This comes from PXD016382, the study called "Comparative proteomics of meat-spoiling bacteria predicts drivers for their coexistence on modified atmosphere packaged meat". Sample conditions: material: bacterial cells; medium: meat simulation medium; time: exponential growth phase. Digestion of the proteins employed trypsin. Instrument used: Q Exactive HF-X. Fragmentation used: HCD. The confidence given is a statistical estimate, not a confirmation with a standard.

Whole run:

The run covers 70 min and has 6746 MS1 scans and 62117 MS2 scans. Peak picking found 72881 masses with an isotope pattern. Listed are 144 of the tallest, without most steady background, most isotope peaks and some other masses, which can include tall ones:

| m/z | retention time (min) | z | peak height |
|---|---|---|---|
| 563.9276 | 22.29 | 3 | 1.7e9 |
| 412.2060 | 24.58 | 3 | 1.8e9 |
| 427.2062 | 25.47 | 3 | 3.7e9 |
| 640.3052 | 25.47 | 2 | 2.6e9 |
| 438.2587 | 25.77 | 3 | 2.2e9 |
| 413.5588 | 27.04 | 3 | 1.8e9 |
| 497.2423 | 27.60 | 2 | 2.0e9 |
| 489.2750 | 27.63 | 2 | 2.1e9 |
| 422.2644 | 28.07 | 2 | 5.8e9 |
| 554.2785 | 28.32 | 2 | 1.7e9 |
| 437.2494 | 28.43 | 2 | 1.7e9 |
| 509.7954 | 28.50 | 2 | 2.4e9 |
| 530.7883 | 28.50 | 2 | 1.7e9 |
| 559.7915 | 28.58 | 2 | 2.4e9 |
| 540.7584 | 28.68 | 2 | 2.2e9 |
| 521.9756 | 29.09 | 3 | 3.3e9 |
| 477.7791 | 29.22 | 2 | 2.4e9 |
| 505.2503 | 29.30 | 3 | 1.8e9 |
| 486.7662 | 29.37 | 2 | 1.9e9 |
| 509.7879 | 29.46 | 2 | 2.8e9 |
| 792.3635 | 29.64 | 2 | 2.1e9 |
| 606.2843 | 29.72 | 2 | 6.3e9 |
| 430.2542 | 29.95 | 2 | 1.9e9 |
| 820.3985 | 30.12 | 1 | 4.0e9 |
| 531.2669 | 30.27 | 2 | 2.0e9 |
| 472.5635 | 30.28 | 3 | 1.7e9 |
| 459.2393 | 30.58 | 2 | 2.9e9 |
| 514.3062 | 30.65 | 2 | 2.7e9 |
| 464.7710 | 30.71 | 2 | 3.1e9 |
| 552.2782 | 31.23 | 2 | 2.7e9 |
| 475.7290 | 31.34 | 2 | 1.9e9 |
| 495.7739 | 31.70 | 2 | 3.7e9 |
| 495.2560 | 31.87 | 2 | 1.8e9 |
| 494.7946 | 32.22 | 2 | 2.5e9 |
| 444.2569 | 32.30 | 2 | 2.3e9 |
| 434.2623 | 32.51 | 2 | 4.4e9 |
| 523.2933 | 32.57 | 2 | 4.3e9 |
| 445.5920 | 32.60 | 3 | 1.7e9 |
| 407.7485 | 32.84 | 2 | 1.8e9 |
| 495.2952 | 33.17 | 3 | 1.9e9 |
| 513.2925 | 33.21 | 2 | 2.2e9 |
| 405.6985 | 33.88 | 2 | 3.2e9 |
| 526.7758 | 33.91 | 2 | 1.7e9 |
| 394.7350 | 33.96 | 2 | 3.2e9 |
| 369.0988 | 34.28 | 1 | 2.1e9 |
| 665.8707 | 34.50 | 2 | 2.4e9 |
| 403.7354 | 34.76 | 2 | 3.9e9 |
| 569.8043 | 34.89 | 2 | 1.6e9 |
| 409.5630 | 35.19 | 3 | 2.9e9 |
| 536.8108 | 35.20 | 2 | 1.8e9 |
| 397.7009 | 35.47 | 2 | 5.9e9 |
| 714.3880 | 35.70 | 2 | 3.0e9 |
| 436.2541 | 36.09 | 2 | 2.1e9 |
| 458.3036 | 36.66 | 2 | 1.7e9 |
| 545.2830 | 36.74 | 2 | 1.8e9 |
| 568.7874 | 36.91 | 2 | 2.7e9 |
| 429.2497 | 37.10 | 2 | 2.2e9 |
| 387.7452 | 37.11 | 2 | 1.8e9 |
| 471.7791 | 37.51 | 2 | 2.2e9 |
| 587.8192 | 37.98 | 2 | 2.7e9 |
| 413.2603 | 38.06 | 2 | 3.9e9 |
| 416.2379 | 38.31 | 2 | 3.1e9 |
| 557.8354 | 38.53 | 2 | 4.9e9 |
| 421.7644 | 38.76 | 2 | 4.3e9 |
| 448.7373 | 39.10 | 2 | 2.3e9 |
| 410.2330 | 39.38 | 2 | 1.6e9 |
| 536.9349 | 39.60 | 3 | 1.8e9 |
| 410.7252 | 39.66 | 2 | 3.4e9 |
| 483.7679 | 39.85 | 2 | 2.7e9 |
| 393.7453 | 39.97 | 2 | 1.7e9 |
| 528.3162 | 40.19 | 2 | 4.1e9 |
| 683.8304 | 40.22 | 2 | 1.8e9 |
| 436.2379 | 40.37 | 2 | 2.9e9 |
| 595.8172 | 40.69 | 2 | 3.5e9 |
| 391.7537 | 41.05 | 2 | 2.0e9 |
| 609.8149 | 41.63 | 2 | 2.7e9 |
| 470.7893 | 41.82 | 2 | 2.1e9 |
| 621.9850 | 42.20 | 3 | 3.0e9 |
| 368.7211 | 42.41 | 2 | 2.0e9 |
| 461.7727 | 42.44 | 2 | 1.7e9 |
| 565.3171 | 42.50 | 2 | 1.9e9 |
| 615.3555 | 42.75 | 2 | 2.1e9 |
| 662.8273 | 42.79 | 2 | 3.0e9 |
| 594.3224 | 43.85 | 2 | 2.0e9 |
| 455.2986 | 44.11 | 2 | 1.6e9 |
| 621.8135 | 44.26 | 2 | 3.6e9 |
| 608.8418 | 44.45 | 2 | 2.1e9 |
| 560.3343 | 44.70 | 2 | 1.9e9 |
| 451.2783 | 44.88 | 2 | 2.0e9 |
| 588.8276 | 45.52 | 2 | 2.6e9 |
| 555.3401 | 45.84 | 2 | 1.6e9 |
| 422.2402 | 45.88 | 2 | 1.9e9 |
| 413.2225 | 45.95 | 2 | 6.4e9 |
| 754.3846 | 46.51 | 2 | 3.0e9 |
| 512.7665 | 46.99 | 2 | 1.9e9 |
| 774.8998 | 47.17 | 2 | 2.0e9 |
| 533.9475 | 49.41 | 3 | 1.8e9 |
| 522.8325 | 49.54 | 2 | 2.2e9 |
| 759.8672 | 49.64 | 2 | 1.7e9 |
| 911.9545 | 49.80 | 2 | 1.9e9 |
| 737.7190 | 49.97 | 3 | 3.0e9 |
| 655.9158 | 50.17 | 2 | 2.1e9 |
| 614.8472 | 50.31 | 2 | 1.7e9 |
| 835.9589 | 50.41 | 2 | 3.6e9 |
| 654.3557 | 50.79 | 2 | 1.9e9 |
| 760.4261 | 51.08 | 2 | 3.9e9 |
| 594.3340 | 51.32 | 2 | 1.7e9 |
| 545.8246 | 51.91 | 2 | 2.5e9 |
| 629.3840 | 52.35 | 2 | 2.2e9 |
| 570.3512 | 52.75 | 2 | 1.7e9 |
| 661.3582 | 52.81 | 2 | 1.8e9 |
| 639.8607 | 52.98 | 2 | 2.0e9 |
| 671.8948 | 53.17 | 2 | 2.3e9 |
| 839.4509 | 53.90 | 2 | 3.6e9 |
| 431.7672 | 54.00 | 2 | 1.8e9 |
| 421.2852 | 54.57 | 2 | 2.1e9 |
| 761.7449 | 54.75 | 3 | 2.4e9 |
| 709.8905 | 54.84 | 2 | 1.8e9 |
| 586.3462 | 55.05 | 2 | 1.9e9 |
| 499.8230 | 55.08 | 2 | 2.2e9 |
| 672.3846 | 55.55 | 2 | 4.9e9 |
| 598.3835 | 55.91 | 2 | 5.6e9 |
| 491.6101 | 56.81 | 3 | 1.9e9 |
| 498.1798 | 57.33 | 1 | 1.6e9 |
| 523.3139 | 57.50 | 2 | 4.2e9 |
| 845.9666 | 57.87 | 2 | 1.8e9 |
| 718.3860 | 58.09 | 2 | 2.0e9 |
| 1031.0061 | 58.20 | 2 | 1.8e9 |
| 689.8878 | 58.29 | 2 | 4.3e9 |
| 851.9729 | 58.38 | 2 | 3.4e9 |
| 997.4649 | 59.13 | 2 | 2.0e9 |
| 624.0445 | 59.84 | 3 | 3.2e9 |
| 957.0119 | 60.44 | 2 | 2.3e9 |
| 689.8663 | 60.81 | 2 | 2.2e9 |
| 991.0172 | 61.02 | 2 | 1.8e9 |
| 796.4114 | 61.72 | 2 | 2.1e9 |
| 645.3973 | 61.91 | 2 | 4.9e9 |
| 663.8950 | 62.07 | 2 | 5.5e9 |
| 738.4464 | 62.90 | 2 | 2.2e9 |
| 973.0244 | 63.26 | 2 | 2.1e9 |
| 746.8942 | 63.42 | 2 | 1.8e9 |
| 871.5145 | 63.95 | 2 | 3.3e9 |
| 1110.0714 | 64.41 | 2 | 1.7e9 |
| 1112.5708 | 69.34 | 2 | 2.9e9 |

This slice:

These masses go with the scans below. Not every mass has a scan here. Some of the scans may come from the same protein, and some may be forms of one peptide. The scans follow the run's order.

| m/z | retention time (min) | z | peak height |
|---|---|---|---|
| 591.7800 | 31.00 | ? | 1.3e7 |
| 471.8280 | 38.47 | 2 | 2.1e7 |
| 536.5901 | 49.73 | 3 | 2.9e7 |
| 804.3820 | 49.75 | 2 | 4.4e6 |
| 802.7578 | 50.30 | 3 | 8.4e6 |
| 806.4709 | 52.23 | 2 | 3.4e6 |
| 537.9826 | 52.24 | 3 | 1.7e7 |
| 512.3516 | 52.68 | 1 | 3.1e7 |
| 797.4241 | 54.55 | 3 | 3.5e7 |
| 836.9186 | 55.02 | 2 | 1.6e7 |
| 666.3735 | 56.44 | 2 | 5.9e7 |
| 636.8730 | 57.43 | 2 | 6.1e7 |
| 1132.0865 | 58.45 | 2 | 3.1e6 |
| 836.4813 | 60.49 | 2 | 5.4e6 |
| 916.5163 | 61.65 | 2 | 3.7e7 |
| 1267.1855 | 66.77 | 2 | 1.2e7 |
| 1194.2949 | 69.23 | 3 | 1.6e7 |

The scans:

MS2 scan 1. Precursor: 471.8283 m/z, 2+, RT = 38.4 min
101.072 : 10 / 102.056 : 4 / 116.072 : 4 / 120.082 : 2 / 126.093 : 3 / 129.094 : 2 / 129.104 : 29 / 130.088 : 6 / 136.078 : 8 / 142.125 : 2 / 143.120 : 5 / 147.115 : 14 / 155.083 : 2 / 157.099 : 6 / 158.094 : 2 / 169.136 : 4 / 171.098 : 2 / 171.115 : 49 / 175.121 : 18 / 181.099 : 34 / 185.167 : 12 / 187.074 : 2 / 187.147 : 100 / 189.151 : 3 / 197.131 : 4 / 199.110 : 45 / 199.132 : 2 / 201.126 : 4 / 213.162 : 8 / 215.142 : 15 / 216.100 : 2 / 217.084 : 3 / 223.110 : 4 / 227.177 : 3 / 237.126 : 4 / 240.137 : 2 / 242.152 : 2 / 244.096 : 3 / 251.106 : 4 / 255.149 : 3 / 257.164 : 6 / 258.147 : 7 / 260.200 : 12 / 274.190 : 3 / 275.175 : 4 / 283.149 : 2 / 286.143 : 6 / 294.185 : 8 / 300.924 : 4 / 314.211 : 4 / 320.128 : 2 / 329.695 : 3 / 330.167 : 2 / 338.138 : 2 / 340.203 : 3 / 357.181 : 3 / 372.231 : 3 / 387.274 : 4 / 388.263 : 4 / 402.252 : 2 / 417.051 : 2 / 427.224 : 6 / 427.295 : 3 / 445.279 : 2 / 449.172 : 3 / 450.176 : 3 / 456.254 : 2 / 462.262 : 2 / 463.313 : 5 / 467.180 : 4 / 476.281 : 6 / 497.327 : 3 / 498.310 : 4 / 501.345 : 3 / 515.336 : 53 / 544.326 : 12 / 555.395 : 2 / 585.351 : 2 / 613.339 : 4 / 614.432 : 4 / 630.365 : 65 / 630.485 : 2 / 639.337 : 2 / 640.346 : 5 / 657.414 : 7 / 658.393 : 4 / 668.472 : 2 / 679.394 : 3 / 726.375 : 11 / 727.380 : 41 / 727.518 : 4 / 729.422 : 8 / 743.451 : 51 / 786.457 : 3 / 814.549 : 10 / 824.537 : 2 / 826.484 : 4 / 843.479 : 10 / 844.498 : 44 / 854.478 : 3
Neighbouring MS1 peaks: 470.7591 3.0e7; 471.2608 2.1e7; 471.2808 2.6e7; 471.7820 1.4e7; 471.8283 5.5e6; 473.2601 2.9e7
Fragment ions:
147.115 → y1
275.175 → y2
388.263 → y3
501.345 → y4
614.432 → y5
727.518 → y6
814.549 → y7
555.395 → b5
668.472 → b6
129.104 → y1-H2O
130.088 → y1-NH3
257.164 → y2-H2O
258.147 → y2-NH3
199.110 → b2-NH3
463.313 → prec-NH3^2
101.072 → Q immonium
Candidate: KSILLIQK [0.90]
Likely co-fragmented peptide: VGELAANIR/2 at m/z 471.78, with b2 157.099, y1 175.121, b3 286.143, y3 402.252, y5 544.326, y6 657.414, y7 786.457, y8 843.479

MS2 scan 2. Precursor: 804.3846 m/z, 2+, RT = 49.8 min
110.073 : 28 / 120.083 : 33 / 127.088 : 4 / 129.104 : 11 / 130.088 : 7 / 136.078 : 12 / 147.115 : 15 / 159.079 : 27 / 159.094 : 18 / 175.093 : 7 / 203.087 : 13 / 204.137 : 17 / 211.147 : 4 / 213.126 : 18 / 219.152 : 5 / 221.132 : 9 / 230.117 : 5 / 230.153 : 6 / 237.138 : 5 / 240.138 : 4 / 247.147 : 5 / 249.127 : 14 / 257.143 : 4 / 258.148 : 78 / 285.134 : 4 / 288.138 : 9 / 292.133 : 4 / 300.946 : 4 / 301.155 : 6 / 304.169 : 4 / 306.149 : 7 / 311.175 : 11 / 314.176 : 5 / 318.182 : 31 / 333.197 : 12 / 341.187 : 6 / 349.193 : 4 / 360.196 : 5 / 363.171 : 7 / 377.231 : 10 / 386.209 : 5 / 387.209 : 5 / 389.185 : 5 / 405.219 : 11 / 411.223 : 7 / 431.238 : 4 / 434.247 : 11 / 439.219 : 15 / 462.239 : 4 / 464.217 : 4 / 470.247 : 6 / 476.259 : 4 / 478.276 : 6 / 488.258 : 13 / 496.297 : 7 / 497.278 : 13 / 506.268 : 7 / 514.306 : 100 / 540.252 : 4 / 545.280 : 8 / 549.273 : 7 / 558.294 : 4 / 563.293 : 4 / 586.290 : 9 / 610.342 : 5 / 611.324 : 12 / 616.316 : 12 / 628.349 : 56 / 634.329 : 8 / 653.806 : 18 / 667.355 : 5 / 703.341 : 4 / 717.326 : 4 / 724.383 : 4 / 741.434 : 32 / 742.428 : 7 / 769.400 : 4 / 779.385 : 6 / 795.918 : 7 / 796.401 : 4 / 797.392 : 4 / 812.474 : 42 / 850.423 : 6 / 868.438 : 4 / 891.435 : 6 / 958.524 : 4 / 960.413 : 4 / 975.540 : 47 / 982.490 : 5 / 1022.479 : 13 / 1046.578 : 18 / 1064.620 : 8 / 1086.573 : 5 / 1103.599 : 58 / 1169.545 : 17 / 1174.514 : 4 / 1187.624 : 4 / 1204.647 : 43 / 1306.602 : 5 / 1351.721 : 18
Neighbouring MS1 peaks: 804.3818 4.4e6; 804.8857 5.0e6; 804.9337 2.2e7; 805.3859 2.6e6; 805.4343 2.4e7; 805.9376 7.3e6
Fragment ions:
147.115 → y1
333.197 → y2
434.247 → y3
549.273 → y4
891.435 → y7
1022.479 → y8
1169.545 → y9
1306.602 → y10
653.806 → y10^2
703.341 → y11^2
203.087 → b2
439.219 → b4
586.290 → b5
717.326 → b6
960.413 → b8
1174.514 → b10
129.104 → y1-H2O
130.088 → y1-NH3
175.093 → a2
411.223 → a4
558.294 → a5
110.073 → H immonium
120.083 → F immonium
159.094 → W immonium
Candidate: AMVHFMNEVDTWK [0.99]
Likely co-fragmented peptide: TGVFTGAYAINPVNGK/2 at m/z 804.94, with b2 159.079, y2 204.137, b3 258.148, y3 318.182, b4 405.219, b5 506.268, y5 514.306, b6 563.293, y6 628.349, b7 634.329, y7 741.434, b8 797.392, y8 812.474, y9 975.540, y10 1046.578, y11 1103.599, y12 1204.647, y13 1351.721

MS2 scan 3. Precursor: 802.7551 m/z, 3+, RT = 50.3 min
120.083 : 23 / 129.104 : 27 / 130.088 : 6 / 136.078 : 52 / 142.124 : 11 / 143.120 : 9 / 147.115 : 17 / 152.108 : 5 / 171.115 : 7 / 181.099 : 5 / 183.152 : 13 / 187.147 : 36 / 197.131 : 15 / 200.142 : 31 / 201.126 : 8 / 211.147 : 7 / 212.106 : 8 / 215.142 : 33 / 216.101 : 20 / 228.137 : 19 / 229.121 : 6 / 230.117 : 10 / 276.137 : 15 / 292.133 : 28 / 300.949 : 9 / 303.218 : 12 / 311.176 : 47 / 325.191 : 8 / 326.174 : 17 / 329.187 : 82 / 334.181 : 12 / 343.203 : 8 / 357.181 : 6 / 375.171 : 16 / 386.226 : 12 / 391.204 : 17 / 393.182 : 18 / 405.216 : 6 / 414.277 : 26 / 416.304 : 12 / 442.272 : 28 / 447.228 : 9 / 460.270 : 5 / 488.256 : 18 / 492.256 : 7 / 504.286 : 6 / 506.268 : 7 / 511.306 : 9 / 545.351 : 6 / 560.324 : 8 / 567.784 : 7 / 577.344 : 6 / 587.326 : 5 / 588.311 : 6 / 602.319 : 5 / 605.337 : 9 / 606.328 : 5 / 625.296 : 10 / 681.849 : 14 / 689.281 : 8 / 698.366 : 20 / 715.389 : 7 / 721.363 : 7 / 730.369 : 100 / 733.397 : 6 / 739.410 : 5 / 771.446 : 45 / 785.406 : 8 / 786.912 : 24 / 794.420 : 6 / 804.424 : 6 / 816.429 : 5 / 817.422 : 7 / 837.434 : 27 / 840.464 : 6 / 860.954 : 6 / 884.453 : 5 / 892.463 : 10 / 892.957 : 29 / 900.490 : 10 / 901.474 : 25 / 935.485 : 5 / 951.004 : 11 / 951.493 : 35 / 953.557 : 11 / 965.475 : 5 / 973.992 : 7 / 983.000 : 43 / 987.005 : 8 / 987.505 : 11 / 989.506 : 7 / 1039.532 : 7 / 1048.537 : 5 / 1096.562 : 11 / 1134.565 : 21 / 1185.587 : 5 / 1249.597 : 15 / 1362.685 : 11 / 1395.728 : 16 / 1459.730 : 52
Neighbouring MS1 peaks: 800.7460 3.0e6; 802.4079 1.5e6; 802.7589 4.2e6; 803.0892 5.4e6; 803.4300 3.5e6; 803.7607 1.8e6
Fragment ions:
147.115 → y1
303.218 → y2
416.304 → y3
545.351 → y4
771.446 → y6
386.226 → y6^2
900.490 → y7
1134.565 → y9
567.784 → y9^2
1249.597 → y10
625.296 → y10^2
1362.685 → y11
1459.730 → y12
730.369 → y12^2
786.912 → y13^2
837.434 → y14^2
901.474 → y15^2
983.000 → y16^2
1039.532 → y17^2
1096.562 → y18^2
215.142 → b2
329.187 → b3
442.272 → b4
605.337 → b5
733.397 → b6
129.104 → y1-H2O
130.088 → y1-NH3
200.142 → y3-NH3^2
1185.587 → y10-CH4SO
1395.728 → y12-CH4SO
698.366 → y12-CH4SO^2
721.363 → y12-H2O^2
892.463 → y15-H2O^2
892.957 → y15-NH3^2
951.004 → y16-CH4SO^2
973.992 → y16-H2O^2
197.131 → b2-H2O
311.176 → b3-H2O
587.326 → b5-H2O
588.311 → b5-NH3
715.389 → b6-H2O
816.429 → b7-H2O
817.422 → b7-NH3
187.147 → a2
414.277 → a4
577.344 → a5
183.152 → int(LP-CO)
201.126 → int(ID-CO)
211.147 → int(LP)
212.106 → int(QT-H2O)
216.101 → int(TN)
228.137 → int(NL)
229.121 → int(ID)
230.117 → int(QT)
292.133 → int(YQ)
325.191 → int(QTL-H2O)
326.174 → int(PID)
343.203 → int(QTL)
375.171 → int(YQT-H2O)
391.204 → int(NLY)
393.182 → int(YQT)
405.216 → int(LYQ)
492.256 → int(TNLY)
506.268 → int(LYQT)
136.078 → Y immonium
Candidate: LTNLYQTLPIDSM(ox)EPEEIRK [0.99]

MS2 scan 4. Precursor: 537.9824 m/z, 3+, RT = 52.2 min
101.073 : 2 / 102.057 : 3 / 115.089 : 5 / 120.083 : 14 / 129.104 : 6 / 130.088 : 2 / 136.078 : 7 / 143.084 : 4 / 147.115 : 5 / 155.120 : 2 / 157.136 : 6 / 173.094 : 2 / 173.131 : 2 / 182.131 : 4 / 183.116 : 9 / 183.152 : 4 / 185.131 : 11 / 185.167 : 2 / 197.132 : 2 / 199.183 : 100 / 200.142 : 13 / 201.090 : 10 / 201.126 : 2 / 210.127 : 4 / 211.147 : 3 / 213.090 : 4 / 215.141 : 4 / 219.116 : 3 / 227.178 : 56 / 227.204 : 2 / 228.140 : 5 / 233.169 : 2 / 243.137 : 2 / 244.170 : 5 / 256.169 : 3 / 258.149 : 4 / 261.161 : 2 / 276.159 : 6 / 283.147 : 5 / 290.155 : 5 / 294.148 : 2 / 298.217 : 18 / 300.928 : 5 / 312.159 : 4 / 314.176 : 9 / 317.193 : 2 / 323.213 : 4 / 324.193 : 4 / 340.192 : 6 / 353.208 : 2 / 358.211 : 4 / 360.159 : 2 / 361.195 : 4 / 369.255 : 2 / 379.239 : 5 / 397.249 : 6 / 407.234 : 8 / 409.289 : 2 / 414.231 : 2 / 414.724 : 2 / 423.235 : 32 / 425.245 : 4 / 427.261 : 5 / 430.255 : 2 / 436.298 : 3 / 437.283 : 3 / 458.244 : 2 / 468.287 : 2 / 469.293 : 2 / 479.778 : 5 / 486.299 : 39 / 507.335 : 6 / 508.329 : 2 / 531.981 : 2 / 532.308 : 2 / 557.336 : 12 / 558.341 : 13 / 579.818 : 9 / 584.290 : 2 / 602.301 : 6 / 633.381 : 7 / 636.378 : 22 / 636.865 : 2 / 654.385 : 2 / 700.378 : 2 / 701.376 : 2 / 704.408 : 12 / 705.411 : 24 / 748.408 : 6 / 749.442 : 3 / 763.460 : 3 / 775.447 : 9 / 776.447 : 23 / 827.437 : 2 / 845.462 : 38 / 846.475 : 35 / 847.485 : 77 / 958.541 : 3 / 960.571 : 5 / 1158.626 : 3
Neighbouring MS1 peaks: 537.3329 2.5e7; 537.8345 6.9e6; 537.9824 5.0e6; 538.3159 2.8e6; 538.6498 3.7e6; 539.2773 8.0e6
Fragment ions:
147.115 → y1
244.170 → y2
358.211 → y3
633.381 → y5
317.193 → y5^2
748.408 → y6
845.462 → y7
423.235 → y7^2
958.541 → y8
479.778 → y8^2
1158.626 → y10
579.818 → y10^2
228.140 → b2
654.385 → b6
129.104 → y1-H2O
130.088 → y1-NH3
414.231 → y7-H2O^2
414.724 → y7-NH3^2
210.127 → b2-H2O
323.213 → b3-H2O
324.193 → b3-NH3
436.298 → b4-H2O
437.283 → b4-NH3
507.335 → b5-H2O
636.378 → b6-H2O
101.073 → a1
200.142 → a2
531.981 → prec-H2O^3
532.308 → prec-NH3^3
314.176 → int(LAE)
340.192 → int(EIP)
360.159 → int(PDF)
427.261 → int(LLAE)
602.301 → int(PDFKN)
102.057 → E immonium
120.083 → F immonium
Candidate: QVLLAEIPDFKNPK [0.99]
Likely co-fragmented peptide: LLAAFAPIEK/2 at m/z 536.83, with b2 227.178, y2 276.159, b3 298.217, b4 369.255, y4 486.299, y5 557.336, y6 704.408, y7 775.447

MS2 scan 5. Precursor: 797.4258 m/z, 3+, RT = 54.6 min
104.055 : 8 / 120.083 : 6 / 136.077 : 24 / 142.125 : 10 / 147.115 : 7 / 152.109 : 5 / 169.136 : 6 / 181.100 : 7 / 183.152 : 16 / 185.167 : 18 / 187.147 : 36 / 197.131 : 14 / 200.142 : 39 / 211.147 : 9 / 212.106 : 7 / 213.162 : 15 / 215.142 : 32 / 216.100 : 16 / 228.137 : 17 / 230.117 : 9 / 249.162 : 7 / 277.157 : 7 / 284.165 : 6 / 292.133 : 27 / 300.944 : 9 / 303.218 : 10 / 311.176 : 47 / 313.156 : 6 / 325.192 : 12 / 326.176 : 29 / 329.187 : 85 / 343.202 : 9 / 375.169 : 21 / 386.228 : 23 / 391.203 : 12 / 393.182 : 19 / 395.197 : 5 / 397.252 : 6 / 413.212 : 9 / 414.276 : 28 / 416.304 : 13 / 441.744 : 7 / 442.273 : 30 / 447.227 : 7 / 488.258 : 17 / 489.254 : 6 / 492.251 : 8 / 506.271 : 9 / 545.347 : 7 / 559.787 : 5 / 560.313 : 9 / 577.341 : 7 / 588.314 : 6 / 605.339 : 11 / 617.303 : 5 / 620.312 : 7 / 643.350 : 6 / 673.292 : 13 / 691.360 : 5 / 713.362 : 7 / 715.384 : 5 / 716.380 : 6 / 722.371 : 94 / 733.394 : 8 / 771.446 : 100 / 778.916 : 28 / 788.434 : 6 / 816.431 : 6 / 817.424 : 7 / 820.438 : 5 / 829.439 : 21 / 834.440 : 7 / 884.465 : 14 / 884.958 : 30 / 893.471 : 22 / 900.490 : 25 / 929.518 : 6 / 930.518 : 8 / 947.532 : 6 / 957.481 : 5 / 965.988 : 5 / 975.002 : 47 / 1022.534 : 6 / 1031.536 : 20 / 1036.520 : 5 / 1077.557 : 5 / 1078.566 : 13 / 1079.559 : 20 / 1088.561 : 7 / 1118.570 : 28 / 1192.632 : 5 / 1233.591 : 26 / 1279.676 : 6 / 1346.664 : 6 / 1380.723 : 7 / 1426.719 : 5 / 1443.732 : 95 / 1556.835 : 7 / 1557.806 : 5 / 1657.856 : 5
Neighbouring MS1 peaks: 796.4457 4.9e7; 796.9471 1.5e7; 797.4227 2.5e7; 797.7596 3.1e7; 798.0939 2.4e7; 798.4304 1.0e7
Relative to scan 3, the neutral mass is about 15.99 Da lighter. Shared peaks include that scan's b6, y1, y2, y3, y4, y6, y6^2 and y7. Shifted by that mass, divided by the ion's charge: scan 3's y9 to 1118.570, y9^2 to 559.787, y10 to 1233.591, y10^2 to 617.303, y12 to 1443.732.
Fragment ions:
147.115 → y1
303.218 → y2
416.304 → y3
545.347 → y4
771.446 → y6
386.228 → y6^2
900.490 → y7
1031.536 → y8
1118.570 → y9
559.787 → y9^2
1233.591 → y10
617.303 → y10^2
1443.732 → y12
722.371 → y12^2
1556.835 → y13
778.916 → y13^2
1657.856 → y14
829.439 → y14^2
893.471 → y15^2
975.002 → y16^2
1088.561 → y18^2
215.142 → b2
329.187 → b3
442.273 → b4
605.339 → b5
733.394 → b6
834.440 → b7
947.532 → b8
200.142 → y3-NH3^2
441.744 → y7-H2O^2
1426.719 → y12-NH3
713.362 → y12-H2O^2
820.438 → y14-H2O^2
884.465 → y15-H2O^2
884.958 → y15-NH3^2
965.988 → y16-H2O^2
1022.534 → y17-H2O^2
1079.559 → y18-H2O^2
197.131 → b2-H2O
311.176 → b3-H2O
588.314 → b5-NH3
715.384 → b6-H2O
716.380 → b6-NH3
816.431 → b7-H2O
817.424 → b7-NH3
929.518 → b8-H2O
187.147 → a2
414.276 → a4
577.341 → a5
183.152 → int(LP-CO)
211.147 → int(LP)
212.106 → int(QT-H2O)
216.100 → int(TN)
228.137 → int(NL)
230.117 → int(QT)
249.162 → int(LY-CO)
277.157 → int(LY)
292.133 → int(YQ)
325.192 → int(QTL-H2O)
326.176 → int(PID)
343.202 → int(QTL)
375.169 → int(YQT-H2O)
391.203 → int(NLY)
393.182 → int(YQT)
413.212 → int(PIDS)
492.251 → int(TNLY)
506.271 → int(LYQT)
673.292 → int(PIDSME)
104.055 → M immonium
136.077 → Y immonium
Candidate: LTNLYQTLPIDSMEPEEIRK [0.99]

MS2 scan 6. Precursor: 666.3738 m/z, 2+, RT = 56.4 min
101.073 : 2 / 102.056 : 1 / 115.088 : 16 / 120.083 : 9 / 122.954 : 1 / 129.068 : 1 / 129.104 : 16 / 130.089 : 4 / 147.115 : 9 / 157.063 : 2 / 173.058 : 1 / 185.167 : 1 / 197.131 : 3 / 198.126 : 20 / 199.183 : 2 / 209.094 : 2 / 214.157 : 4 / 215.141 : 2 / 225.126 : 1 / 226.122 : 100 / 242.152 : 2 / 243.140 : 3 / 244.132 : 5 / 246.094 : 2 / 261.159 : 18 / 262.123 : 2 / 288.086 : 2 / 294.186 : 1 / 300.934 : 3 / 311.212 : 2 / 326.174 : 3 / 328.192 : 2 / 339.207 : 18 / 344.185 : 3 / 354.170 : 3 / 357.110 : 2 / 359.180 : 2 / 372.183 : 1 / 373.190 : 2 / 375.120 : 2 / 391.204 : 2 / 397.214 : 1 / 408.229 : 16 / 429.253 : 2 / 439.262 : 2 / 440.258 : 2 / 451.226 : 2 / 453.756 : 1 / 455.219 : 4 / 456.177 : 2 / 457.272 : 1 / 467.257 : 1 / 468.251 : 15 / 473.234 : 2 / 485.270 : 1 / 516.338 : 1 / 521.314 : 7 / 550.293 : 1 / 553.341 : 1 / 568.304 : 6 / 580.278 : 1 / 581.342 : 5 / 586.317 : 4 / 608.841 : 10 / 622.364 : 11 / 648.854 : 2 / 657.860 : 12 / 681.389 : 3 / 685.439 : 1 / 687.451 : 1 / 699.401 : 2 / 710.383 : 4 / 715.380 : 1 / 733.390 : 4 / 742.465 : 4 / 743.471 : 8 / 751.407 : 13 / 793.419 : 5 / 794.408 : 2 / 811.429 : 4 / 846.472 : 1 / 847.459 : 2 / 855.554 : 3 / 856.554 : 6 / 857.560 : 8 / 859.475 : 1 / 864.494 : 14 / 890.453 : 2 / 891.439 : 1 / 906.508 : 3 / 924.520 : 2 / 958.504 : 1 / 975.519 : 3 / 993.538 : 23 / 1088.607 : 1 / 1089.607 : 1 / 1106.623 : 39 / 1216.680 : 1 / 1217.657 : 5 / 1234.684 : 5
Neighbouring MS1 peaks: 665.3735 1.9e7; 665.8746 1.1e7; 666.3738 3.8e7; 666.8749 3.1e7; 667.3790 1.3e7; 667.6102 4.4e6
Fragment ions:
147.115 → y1
261.159 → y2
408.229 → y3
521.314 → y4
622.364 → y5
751.407 → y6
864.494 → y7
993.538 → y8
1106.623 → y9
1234.684 → y10
226.122 → b2
339.207 → b3
468.251 → b4
581.342 → b5
710.383 → b6
811.429 → b7
924.520 → b8
129.104 → y1-H2O
130.089 → y1-NH3
244.132 → y2-NH3
391.204 → y3-NH3
847.459 → y7-NH3
975.519 → y8-H2O
1088.607 → y9-H2O
1089.607 → y9-NH3
1216.680 → y10-H2O
1217.657 → y10-NH3
608.841 → y10-H2O^2
209.094 → b2-NH3
451.226 → b4-NH3
793.419 → b7-H2O
794.408 → b7-NH3
906.508 → b8-H2O
198.126 → a2
311.212 → a3
440.258 → a4
553.341 → a5
657.860 → prec-NH3^2
197.131 → int(TL-H2O)
214.157 → int(QI-CO)
215.141 → int(TL)
242.152 → int(QI)
262.123 → int(FN)
326.174 → int(IET-H2O)
344.185 → int(IET)
354.170 → int(EIE-H2O)
372.183 → int(EIE)
457.272 → int(IETL)
473.234 → int(EIET)
485.270 → int(IEIE)
101.073 → Q immonium
102.056 → E immonium
120.083 → F immonium
Candidate: PQIEIETLFNK [0.99]
Likely co-fragmented peptide: DGDSVIGGLLINR/2 at m/z 664.87, with b2 173.058, b3 288.086, b4 375.120, y7 742.465, y8 855.554

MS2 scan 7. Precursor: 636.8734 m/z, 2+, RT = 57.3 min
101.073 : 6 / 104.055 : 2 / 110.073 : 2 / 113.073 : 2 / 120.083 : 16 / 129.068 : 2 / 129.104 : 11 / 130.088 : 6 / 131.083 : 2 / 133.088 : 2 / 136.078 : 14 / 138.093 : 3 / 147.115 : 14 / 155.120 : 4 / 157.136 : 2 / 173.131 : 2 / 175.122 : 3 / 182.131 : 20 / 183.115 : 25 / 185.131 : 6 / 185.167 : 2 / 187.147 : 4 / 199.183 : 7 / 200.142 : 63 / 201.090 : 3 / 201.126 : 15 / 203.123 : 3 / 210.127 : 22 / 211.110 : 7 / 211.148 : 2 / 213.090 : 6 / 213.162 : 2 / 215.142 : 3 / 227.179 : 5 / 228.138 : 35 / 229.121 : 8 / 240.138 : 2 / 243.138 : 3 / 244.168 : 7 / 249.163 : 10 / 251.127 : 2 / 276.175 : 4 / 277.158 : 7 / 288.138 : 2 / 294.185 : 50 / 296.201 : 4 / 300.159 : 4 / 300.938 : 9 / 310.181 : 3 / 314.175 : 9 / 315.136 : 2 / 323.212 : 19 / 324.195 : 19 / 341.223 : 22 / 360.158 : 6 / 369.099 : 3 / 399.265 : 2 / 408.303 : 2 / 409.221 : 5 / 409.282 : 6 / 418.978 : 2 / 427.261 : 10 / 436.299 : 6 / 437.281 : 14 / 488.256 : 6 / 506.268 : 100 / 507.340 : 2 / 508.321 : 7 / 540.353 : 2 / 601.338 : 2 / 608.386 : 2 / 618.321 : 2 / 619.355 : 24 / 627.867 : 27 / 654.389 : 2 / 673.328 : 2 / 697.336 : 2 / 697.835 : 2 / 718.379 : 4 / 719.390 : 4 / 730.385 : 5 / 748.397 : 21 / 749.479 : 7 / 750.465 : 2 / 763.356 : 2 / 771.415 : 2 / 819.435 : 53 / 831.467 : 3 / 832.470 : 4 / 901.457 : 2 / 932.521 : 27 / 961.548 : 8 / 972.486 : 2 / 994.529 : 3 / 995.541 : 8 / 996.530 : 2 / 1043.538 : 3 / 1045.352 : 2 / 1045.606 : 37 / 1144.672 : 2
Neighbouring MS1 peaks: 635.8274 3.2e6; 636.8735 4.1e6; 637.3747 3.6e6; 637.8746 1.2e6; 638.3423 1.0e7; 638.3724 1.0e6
Against scan 4, this peptide measures about 339.19 Da lighter. Shared peaks include scan 4's b2, b6 and y1. Moved by the same mass, divided by the ion's charge: scan 4's y5 to 294.185 (y2 here), y7 to 506.268 (y4 here), y8 to 619.355 (y5 here), y8^2 to 310.181 (y5^2 here), y10 to 819.435 (y7 here).
Fragment ions:
147.115 → y1
294.185 → y2
506.268 → y4
619.355 → y5
310.181 → y5^2
748.397 → y6
819.435 → y7
932.521 → y8
1045.606 → y9
1144.672 → y10
228.138 → b2
341.223 → b3
654.389 → b6
129.104 → y1-H2O
130.088 → y1-NH3
276.175 → y2-H2O
277.158 → y2-NH3
488.256 → y4-H2O
601.338 → y5-H2O
730.385 → y6-H2O
210.127 → b2-H2O
211.110 → b2-NH3
323.212 → b3-H2O
324.195 → b3-NH3
436.299 → b4-H2O
437.281 → b4-NH3
507.340 → b5-H2O
508.321 → b5-NH3
961.548 → b9-H2O
101.073 → a1
200.142 → a2
627.867 → prec-H2O^2
157.136 → int(LA-CO)
185.131 → int(LA)
185.167 → int(VL-CO)
199.183 → int(LL-CO)
201.090 → int(AE)
211.148 → int(IP)
213.090 → int(PD)
213.162 → int(VL)
215.142 → int(EI-CO)
227.179 → int(LL)
243.138 → int(EI)
314.175 → int(LAE)
360.158 → int(PDF)
427.261 → int(LLAE)
120.083 → F immonium
Candidate: QVLLAEIPDFK [0.99]

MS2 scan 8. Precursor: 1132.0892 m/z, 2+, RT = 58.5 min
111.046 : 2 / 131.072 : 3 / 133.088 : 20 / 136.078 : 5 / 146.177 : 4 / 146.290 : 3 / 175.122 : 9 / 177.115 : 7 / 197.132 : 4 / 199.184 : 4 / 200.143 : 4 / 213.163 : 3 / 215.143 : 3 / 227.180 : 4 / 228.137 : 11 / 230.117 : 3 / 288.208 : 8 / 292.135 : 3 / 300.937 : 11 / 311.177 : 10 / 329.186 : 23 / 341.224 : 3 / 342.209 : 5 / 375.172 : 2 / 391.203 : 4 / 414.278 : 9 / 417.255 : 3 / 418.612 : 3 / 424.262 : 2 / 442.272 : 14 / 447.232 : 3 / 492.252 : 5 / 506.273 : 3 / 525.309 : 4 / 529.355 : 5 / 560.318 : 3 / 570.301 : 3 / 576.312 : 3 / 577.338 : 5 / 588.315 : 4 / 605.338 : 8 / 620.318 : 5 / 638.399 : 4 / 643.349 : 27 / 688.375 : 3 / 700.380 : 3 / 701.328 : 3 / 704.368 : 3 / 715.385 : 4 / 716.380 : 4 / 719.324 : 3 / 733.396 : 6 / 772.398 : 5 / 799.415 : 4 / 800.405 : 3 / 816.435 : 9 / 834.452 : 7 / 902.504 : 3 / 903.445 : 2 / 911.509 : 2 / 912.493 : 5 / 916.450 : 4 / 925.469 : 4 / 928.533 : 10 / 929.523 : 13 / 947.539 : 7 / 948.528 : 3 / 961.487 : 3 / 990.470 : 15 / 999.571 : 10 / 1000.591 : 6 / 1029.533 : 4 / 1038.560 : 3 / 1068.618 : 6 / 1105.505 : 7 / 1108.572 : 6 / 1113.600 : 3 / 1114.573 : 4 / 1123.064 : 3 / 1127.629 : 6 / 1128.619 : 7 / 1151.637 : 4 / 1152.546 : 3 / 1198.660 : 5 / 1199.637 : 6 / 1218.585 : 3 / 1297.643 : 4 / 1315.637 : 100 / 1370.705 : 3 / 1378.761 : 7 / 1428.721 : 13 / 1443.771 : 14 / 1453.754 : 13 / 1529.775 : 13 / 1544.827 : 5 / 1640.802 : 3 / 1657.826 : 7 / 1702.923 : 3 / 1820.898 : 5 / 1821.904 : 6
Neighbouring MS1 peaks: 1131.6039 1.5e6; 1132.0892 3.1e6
Fragment ions:
175.122 → y1
288.208 → y2
417.255 → y3
643.349 → y5
772.398 → y6
903.445 → y7
990.470 → y8
1105.505 → y9
1218.585 → y10
1315.637 → y11
1428.721 → y12
1529.775 → y13
1657.826 → y14
1820.898 → y15
215.143 → b2
329.186 → b3
442.272 → b4
605.338 → b5
733.396 → b6
834.452 → b7
947.539 → b8
1640.802 → y14-NH3
197.132 → b2-H2O
311.177 → b3-H2O
424.262 → b4-H2O
588.315 → b5-NH3
715.385 → b6-H2O
816.435 → b7-H2O
929.523 → b8-H2O
414.278 → a4
1123.064 → prec-NH3^2
200.143 → int(NL-CO)
228.137 → int(NL)
230.117 → int(QT)
292.135 → int(YQ)
391.203 → int(NLY)
492.252 → int(TNLY)
136.078 → Y immonium
1821.904 → y15+i
Candidate: LTNLYQTLPIDSMEPEEIR selected as M+1 [0.99]

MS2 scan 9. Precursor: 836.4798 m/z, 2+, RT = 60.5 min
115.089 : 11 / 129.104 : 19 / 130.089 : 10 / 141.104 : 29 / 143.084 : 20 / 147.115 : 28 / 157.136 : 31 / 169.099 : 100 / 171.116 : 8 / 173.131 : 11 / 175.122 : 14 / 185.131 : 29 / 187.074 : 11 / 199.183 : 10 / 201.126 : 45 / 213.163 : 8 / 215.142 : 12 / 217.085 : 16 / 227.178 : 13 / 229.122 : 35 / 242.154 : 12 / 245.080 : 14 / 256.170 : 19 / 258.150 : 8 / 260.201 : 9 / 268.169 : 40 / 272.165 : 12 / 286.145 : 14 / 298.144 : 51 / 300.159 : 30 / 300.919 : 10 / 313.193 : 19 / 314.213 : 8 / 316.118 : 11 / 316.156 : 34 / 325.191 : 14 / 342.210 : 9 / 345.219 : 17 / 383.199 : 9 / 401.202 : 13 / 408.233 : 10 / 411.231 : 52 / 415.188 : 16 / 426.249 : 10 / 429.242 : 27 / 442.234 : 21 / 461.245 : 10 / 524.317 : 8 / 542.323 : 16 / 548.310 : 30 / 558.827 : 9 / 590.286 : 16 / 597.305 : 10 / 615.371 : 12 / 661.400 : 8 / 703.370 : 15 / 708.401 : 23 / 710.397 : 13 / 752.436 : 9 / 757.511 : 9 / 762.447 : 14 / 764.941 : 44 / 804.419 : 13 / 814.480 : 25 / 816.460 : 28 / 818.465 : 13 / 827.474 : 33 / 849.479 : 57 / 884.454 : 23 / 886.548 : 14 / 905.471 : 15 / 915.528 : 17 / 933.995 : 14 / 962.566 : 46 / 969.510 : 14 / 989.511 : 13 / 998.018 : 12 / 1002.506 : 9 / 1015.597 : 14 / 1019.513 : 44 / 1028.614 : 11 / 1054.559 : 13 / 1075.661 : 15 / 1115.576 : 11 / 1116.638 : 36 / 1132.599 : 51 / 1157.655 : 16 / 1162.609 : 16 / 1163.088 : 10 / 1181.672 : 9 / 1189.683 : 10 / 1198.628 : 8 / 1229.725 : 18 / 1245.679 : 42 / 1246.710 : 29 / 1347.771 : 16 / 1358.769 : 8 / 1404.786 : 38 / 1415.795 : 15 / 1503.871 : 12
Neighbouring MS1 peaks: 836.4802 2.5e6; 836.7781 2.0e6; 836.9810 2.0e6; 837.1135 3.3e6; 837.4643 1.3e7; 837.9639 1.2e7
Fragment ions:
147.115 → y1
260.201 → y2
548.310 → y5
661.400 → y6
762.447 → y7
849.479 → y8
962.566 → y9
1075.661 → y10
1189.683 → y11
1246.710 → y12
1347.771 → y13
1404.786 → y14
1503.871 → y15
752.436 → y15^2
169.099 → b2
268.169 → b3
325.191 → b4
597.305 → b7
710.397 → b8
129.104 → y1-H2O
130.089 → y1-NH3
408.233 → b5-H2O
141.104 → a2
827.474 → prec-H2O^2
258.150 → int(VGT)
314.213 → int(LLS)
Candidate: PAVGTGNLLSTISNSLK [0.99]

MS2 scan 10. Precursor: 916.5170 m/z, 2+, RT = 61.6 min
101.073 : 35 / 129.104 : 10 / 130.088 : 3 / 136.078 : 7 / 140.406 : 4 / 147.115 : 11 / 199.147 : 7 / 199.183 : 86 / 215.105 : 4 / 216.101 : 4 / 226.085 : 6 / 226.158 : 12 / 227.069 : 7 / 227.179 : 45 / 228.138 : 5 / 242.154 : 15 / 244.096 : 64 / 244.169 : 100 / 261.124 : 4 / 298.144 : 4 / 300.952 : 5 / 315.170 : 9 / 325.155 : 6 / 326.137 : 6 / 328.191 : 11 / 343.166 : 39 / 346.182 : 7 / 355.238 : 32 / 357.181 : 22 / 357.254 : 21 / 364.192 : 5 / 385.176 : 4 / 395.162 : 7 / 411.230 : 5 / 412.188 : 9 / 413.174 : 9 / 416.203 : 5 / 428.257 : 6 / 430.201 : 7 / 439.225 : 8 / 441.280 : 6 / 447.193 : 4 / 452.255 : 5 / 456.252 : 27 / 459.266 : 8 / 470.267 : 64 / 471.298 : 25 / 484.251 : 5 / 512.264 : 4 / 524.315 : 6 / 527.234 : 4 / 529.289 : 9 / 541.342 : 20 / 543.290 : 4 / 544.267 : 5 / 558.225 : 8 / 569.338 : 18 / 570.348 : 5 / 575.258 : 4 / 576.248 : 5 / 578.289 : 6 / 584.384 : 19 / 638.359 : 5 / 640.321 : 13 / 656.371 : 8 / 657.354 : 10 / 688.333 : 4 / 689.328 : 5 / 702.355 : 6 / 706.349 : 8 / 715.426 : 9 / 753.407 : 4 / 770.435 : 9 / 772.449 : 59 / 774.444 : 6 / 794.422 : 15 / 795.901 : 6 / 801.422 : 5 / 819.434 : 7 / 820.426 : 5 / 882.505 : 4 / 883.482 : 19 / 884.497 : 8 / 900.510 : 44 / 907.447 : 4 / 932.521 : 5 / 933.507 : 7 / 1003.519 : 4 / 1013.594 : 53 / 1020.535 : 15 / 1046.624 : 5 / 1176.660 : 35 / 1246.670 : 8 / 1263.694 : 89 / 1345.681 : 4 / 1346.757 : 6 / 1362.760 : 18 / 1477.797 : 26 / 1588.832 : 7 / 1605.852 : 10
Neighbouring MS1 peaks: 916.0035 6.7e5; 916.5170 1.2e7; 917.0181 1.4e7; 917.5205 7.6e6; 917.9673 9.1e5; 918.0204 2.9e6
Fragment ions:
147.115 → y1
244.169 → y2
357.254 → y3
471.298 → y4
584.384 → y5
715.426 → y6
772.449 → y7
900.510 → y8
1013.594 → y9
1176.660 → y10
1263.694 → y11
1362.760 → y12
1477.797 → y13
1605.852 → y14
227.179 → b2
355.238 → b3
470.267 → b4
569.338 → b5
656.371 → b6
819.434 → b7
932.521 → b8
129.104 → y1-H2O
130.088 → y1-NH3
226.158 → y2-H2O
883.482 → y8-NH3
1246.670 → y11-NH3
794.422 → y14-H2O^2
452.255 → b4-H2O
638.359 → b6-H2O
801.422 → b7-H2O
199.183 → a2
541.342 → a5
215.105 → int(DV)
216.101 → int(QD-CO)
228.138 → int(LN)
242.154 → int(IQ)
244.096 → int(QD)
343.166 → int(QDV)
346.182 → int(SYL-H2O)
357.181 → int(IQD)
364.192 → int(SYL)
416.203 → int(GMLN)
430.201 → int(QDVS)
456.252 → int(IQDV)
101.073 → Q immonium
136.078 → Y immonium
Candidate: LIQDVSYLQGMLNLPK [0.99]

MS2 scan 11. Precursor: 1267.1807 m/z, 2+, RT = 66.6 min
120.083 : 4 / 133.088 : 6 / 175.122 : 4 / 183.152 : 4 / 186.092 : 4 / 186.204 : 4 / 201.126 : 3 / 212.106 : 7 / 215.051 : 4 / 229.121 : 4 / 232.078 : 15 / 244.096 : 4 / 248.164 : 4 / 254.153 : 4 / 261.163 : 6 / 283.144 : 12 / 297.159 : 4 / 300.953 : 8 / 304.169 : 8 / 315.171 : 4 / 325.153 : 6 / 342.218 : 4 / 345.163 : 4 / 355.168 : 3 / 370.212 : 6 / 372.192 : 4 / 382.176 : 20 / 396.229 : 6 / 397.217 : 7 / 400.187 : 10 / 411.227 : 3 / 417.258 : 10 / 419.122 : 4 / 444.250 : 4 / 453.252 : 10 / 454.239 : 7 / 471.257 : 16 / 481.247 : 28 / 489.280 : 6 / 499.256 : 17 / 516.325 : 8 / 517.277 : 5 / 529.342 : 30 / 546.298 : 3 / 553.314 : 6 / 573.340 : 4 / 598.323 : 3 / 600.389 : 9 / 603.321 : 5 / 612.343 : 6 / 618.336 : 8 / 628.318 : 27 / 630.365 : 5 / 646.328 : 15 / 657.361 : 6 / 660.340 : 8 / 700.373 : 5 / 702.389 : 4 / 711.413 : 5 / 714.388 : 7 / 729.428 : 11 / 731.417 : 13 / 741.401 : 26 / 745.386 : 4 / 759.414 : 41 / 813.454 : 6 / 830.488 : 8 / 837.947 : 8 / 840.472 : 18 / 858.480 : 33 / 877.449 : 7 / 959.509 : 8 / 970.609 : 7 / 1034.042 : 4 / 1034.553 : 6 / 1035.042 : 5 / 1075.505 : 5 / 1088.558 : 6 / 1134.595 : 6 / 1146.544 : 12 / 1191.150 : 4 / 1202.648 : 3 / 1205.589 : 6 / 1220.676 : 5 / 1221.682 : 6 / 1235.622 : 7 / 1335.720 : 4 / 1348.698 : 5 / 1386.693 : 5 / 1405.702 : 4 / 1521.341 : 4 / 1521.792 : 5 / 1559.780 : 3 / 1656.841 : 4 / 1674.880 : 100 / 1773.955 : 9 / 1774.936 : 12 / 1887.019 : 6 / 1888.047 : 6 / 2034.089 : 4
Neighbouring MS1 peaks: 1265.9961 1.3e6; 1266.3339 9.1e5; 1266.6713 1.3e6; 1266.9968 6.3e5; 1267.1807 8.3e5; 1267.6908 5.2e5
Fragment ions:
248.164 → y2
529.342 → y5
600.389 → y6
729.428 → y7
959.509 → y9
1088.558 → y10
1235.622 → y11
1348.698 → y12
837.947 → y15^2
1773.955 → y16
1887.019 → y17
2034.089 → y18
244.096 → b3
400.187 → b5
499.256 → b6
646.328 → b7
759.414 → b8
858.480 → b9
1674.880 → b16
711.413 → y7-H2O
1559.780 → y14-H2O
325.153 → b4-H2O
382.176 → b5-H2O
481.247 → b6-H2O
628.318 → b7-H2O
741.401 → b8-H2O
840.472 → b9-H2O
1656.841 → b16-H2O
372.192 → a5
731.417 → a8
830.488 → a9
261.163 → int(FL)
304.169 → int(GVF)
120.083 → F immonium
Candidate: EGGVGVFLVPTQLFETEEAPALTK selected as M+1 [0.99]

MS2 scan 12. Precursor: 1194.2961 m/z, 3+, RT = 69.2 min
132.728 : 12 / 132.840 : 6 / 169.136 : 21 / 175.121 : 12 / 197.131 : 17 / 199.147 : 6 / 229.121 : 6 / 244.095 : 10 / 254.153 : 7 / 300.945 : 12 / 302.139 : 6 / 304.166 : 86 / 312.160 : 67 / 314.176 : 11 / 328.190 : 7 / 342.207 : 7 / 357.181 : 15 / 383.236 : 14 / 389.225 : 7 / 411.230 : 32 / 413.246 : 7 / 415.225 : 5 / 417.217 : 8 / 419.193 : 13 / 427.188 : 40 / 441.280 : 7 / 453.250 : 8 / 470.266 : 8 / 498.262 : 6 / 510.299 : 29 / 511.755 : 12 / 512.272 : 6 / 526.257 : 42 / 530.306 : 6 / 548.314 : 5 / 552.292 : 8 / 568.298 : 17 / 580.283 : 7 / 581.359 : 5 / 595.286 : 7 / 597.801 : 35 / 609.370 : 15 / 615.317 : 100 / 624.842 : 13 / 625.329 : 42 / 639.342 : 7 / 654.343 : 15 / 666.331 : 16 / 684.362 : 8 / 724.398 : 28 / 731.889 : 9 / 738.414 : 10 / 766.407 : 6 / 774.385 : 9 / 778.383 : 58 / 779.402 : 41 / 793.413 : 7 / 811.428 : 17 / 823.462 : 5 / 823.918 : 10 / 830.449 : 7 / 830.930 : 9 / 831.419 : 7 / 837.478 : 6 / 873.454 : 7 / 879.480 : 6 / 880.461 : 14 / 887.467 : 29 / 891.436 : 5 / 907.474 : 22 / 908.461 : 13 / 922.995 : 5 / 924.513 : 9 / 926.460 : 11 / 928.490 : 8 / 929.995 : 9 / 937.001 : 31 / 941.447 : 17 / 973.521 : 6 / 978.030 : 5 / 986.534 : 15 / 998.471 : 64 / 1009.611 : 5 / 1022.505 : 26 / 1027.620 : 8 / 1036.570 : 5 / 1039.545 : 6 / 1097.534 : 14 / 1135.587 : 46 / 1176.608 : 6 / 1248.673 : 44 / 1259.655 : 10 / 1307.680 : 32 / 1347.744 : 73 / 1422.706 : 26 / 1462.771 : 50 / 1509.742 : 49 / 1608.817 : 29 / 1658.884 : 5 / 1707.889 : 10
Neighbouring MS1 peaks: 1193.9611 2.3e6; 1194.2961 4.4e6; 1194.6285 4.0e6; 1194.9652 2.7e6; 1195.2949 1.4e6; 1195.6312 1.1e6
Fragment ions:
175.121 → y1
304.166 → y2
419.193 → y3
615.317 → y5
778.383 → y6
941.447 → y7
998.471 → y8
1097.534 → y9
597.801 → y10^2
1307.680 → y11
654.343 → y11^2
1422.706 → y12
1509.742 → y13
1608.817 → y14
1707.889 → y15
595.286 → b5
666.331 → b6
907.474 → b8
1022.505 → b9
511.755 → b9^2
1135.587 → b10
568.298 → b10^2
1248.673 → b11
624.842 → b11^2
1347.744 → b12
1462.771 → b13
731.889 → b13^2
1658.884 → b15
887.467 → b16^2
937.001 → b17^2
986.534 → b18^2
197.131 → b2-H2O
928.490 → b17-NH3^2
978.030 → b18-NH3^2
879.480 → a8
199.147 → int(VV)
229.121 → int(DL)
244.095 → int(QD)
254.153 → int(PVG)
302.139 → int(VSD)
312.160 → int(VDP)
314.176 → int(VDV)
328.190 → int(LVD)
342.207 → int(DLL)
357.181 → int(IQD)
411.230 → int(VDPV)
413.246 → int(VDVV)
415.225 → int(VSDL)
417.217 → int(PVGY)
427.188 → int(DPVD)
470.266 → int(IQDL)
510.299 → int(PVDVV)
580.283 → int(PVGYY)
609.370 → int(PVDVVV)
Candidate: LTHQDAIQDLLVDPVDVVVSDLPVGYYPVDER selected as M+1 [0.99]

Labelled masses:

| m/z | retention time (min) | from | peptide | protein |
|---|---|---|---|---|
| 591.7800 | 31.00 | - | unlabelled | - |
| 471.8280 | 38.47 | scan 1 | KSILLIQK | SAM-dependent methyltransferase (A0A7Z8CYM4) |
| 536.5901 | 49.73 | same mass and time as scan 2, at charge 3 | AMVHFMNEVDTWK | SAM-dependent methyltransferase (A0A7Z8CYM4) |
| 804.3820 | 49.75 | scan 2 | AMVHFMNEVDTWK | SAM-dependent methyltransferase (A0A7Z8CYM4) |
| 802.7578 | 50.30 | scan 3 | LTNLYQTLPIDSM(ox)EPEEIRK | SAM-dependent methyltransferase (A0A7Z8CYM4) |
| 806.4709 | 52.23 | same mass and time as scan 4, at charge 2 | QVLLAEIPDFKNPK | SAM-dependent methyltransferase (A0A7Z8CYM4) |
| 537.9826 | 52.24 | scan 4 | QVLLAEIPDFKNPK | SAM-dependent methyltransferase (A0A7Z8CYM4) |
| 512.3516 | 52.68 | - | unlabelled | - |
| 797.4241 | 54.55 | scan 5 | LTNLYQTLPIDSMEPEEIRK | SAM-dependent methyltransferase (A0A7Z8CYM4) |
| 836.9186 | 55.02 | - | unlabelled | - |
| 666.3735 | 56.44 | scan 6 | PQIEIETLFNK | SAM-dependent methyltransferase (A0A7Z8CYM4) |
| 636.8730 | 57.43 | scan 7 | QVLLAEIPDFK | SAM-dependent methyltransferase (A0A7Z8CYM4) |
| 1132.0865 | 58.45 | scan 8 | LTNLYQTLPIDSMEPEEIR selected as M+1 | SAM-dependent methyltransferase (A0A7Z8CYM4) |
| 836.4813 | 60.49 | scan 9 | PAVGTGNLLSTISNSLK | SAM-dependent methyltransferase (A0A7Z8CYM4) |
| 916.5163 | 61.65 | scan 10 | LIQDVSYLQGMLNLPK | SAM-dependent methyltransferase (A0A7Z8CYM4) |
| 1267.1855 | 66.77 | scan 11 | EGGVGVFLVPTQLFETEEAPALTK selected as M+1 | SAM-dependent methyltransferase (A0A7Z8CYM4) |
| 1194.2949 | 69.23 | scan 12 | LTHQDAIQDLLVDPVDVVVSDLPVGYYPVDER selected as M+1 | SAM-dependent methyltransferase (A0A7Z8CYM4) |

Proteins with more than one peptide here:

- Scans 1, 2, 3, 4, 5, 6, 7, 8, 9, 10, 11 and 12: 11 peptides of SAM-dependent methyltransferase (CKN69_11525, A0A7Z8CYM4). These scans cover residues 2-12, 60-79, 129-145, 179-210, 239-278, 288-295 and 305-331 of its 335 residues.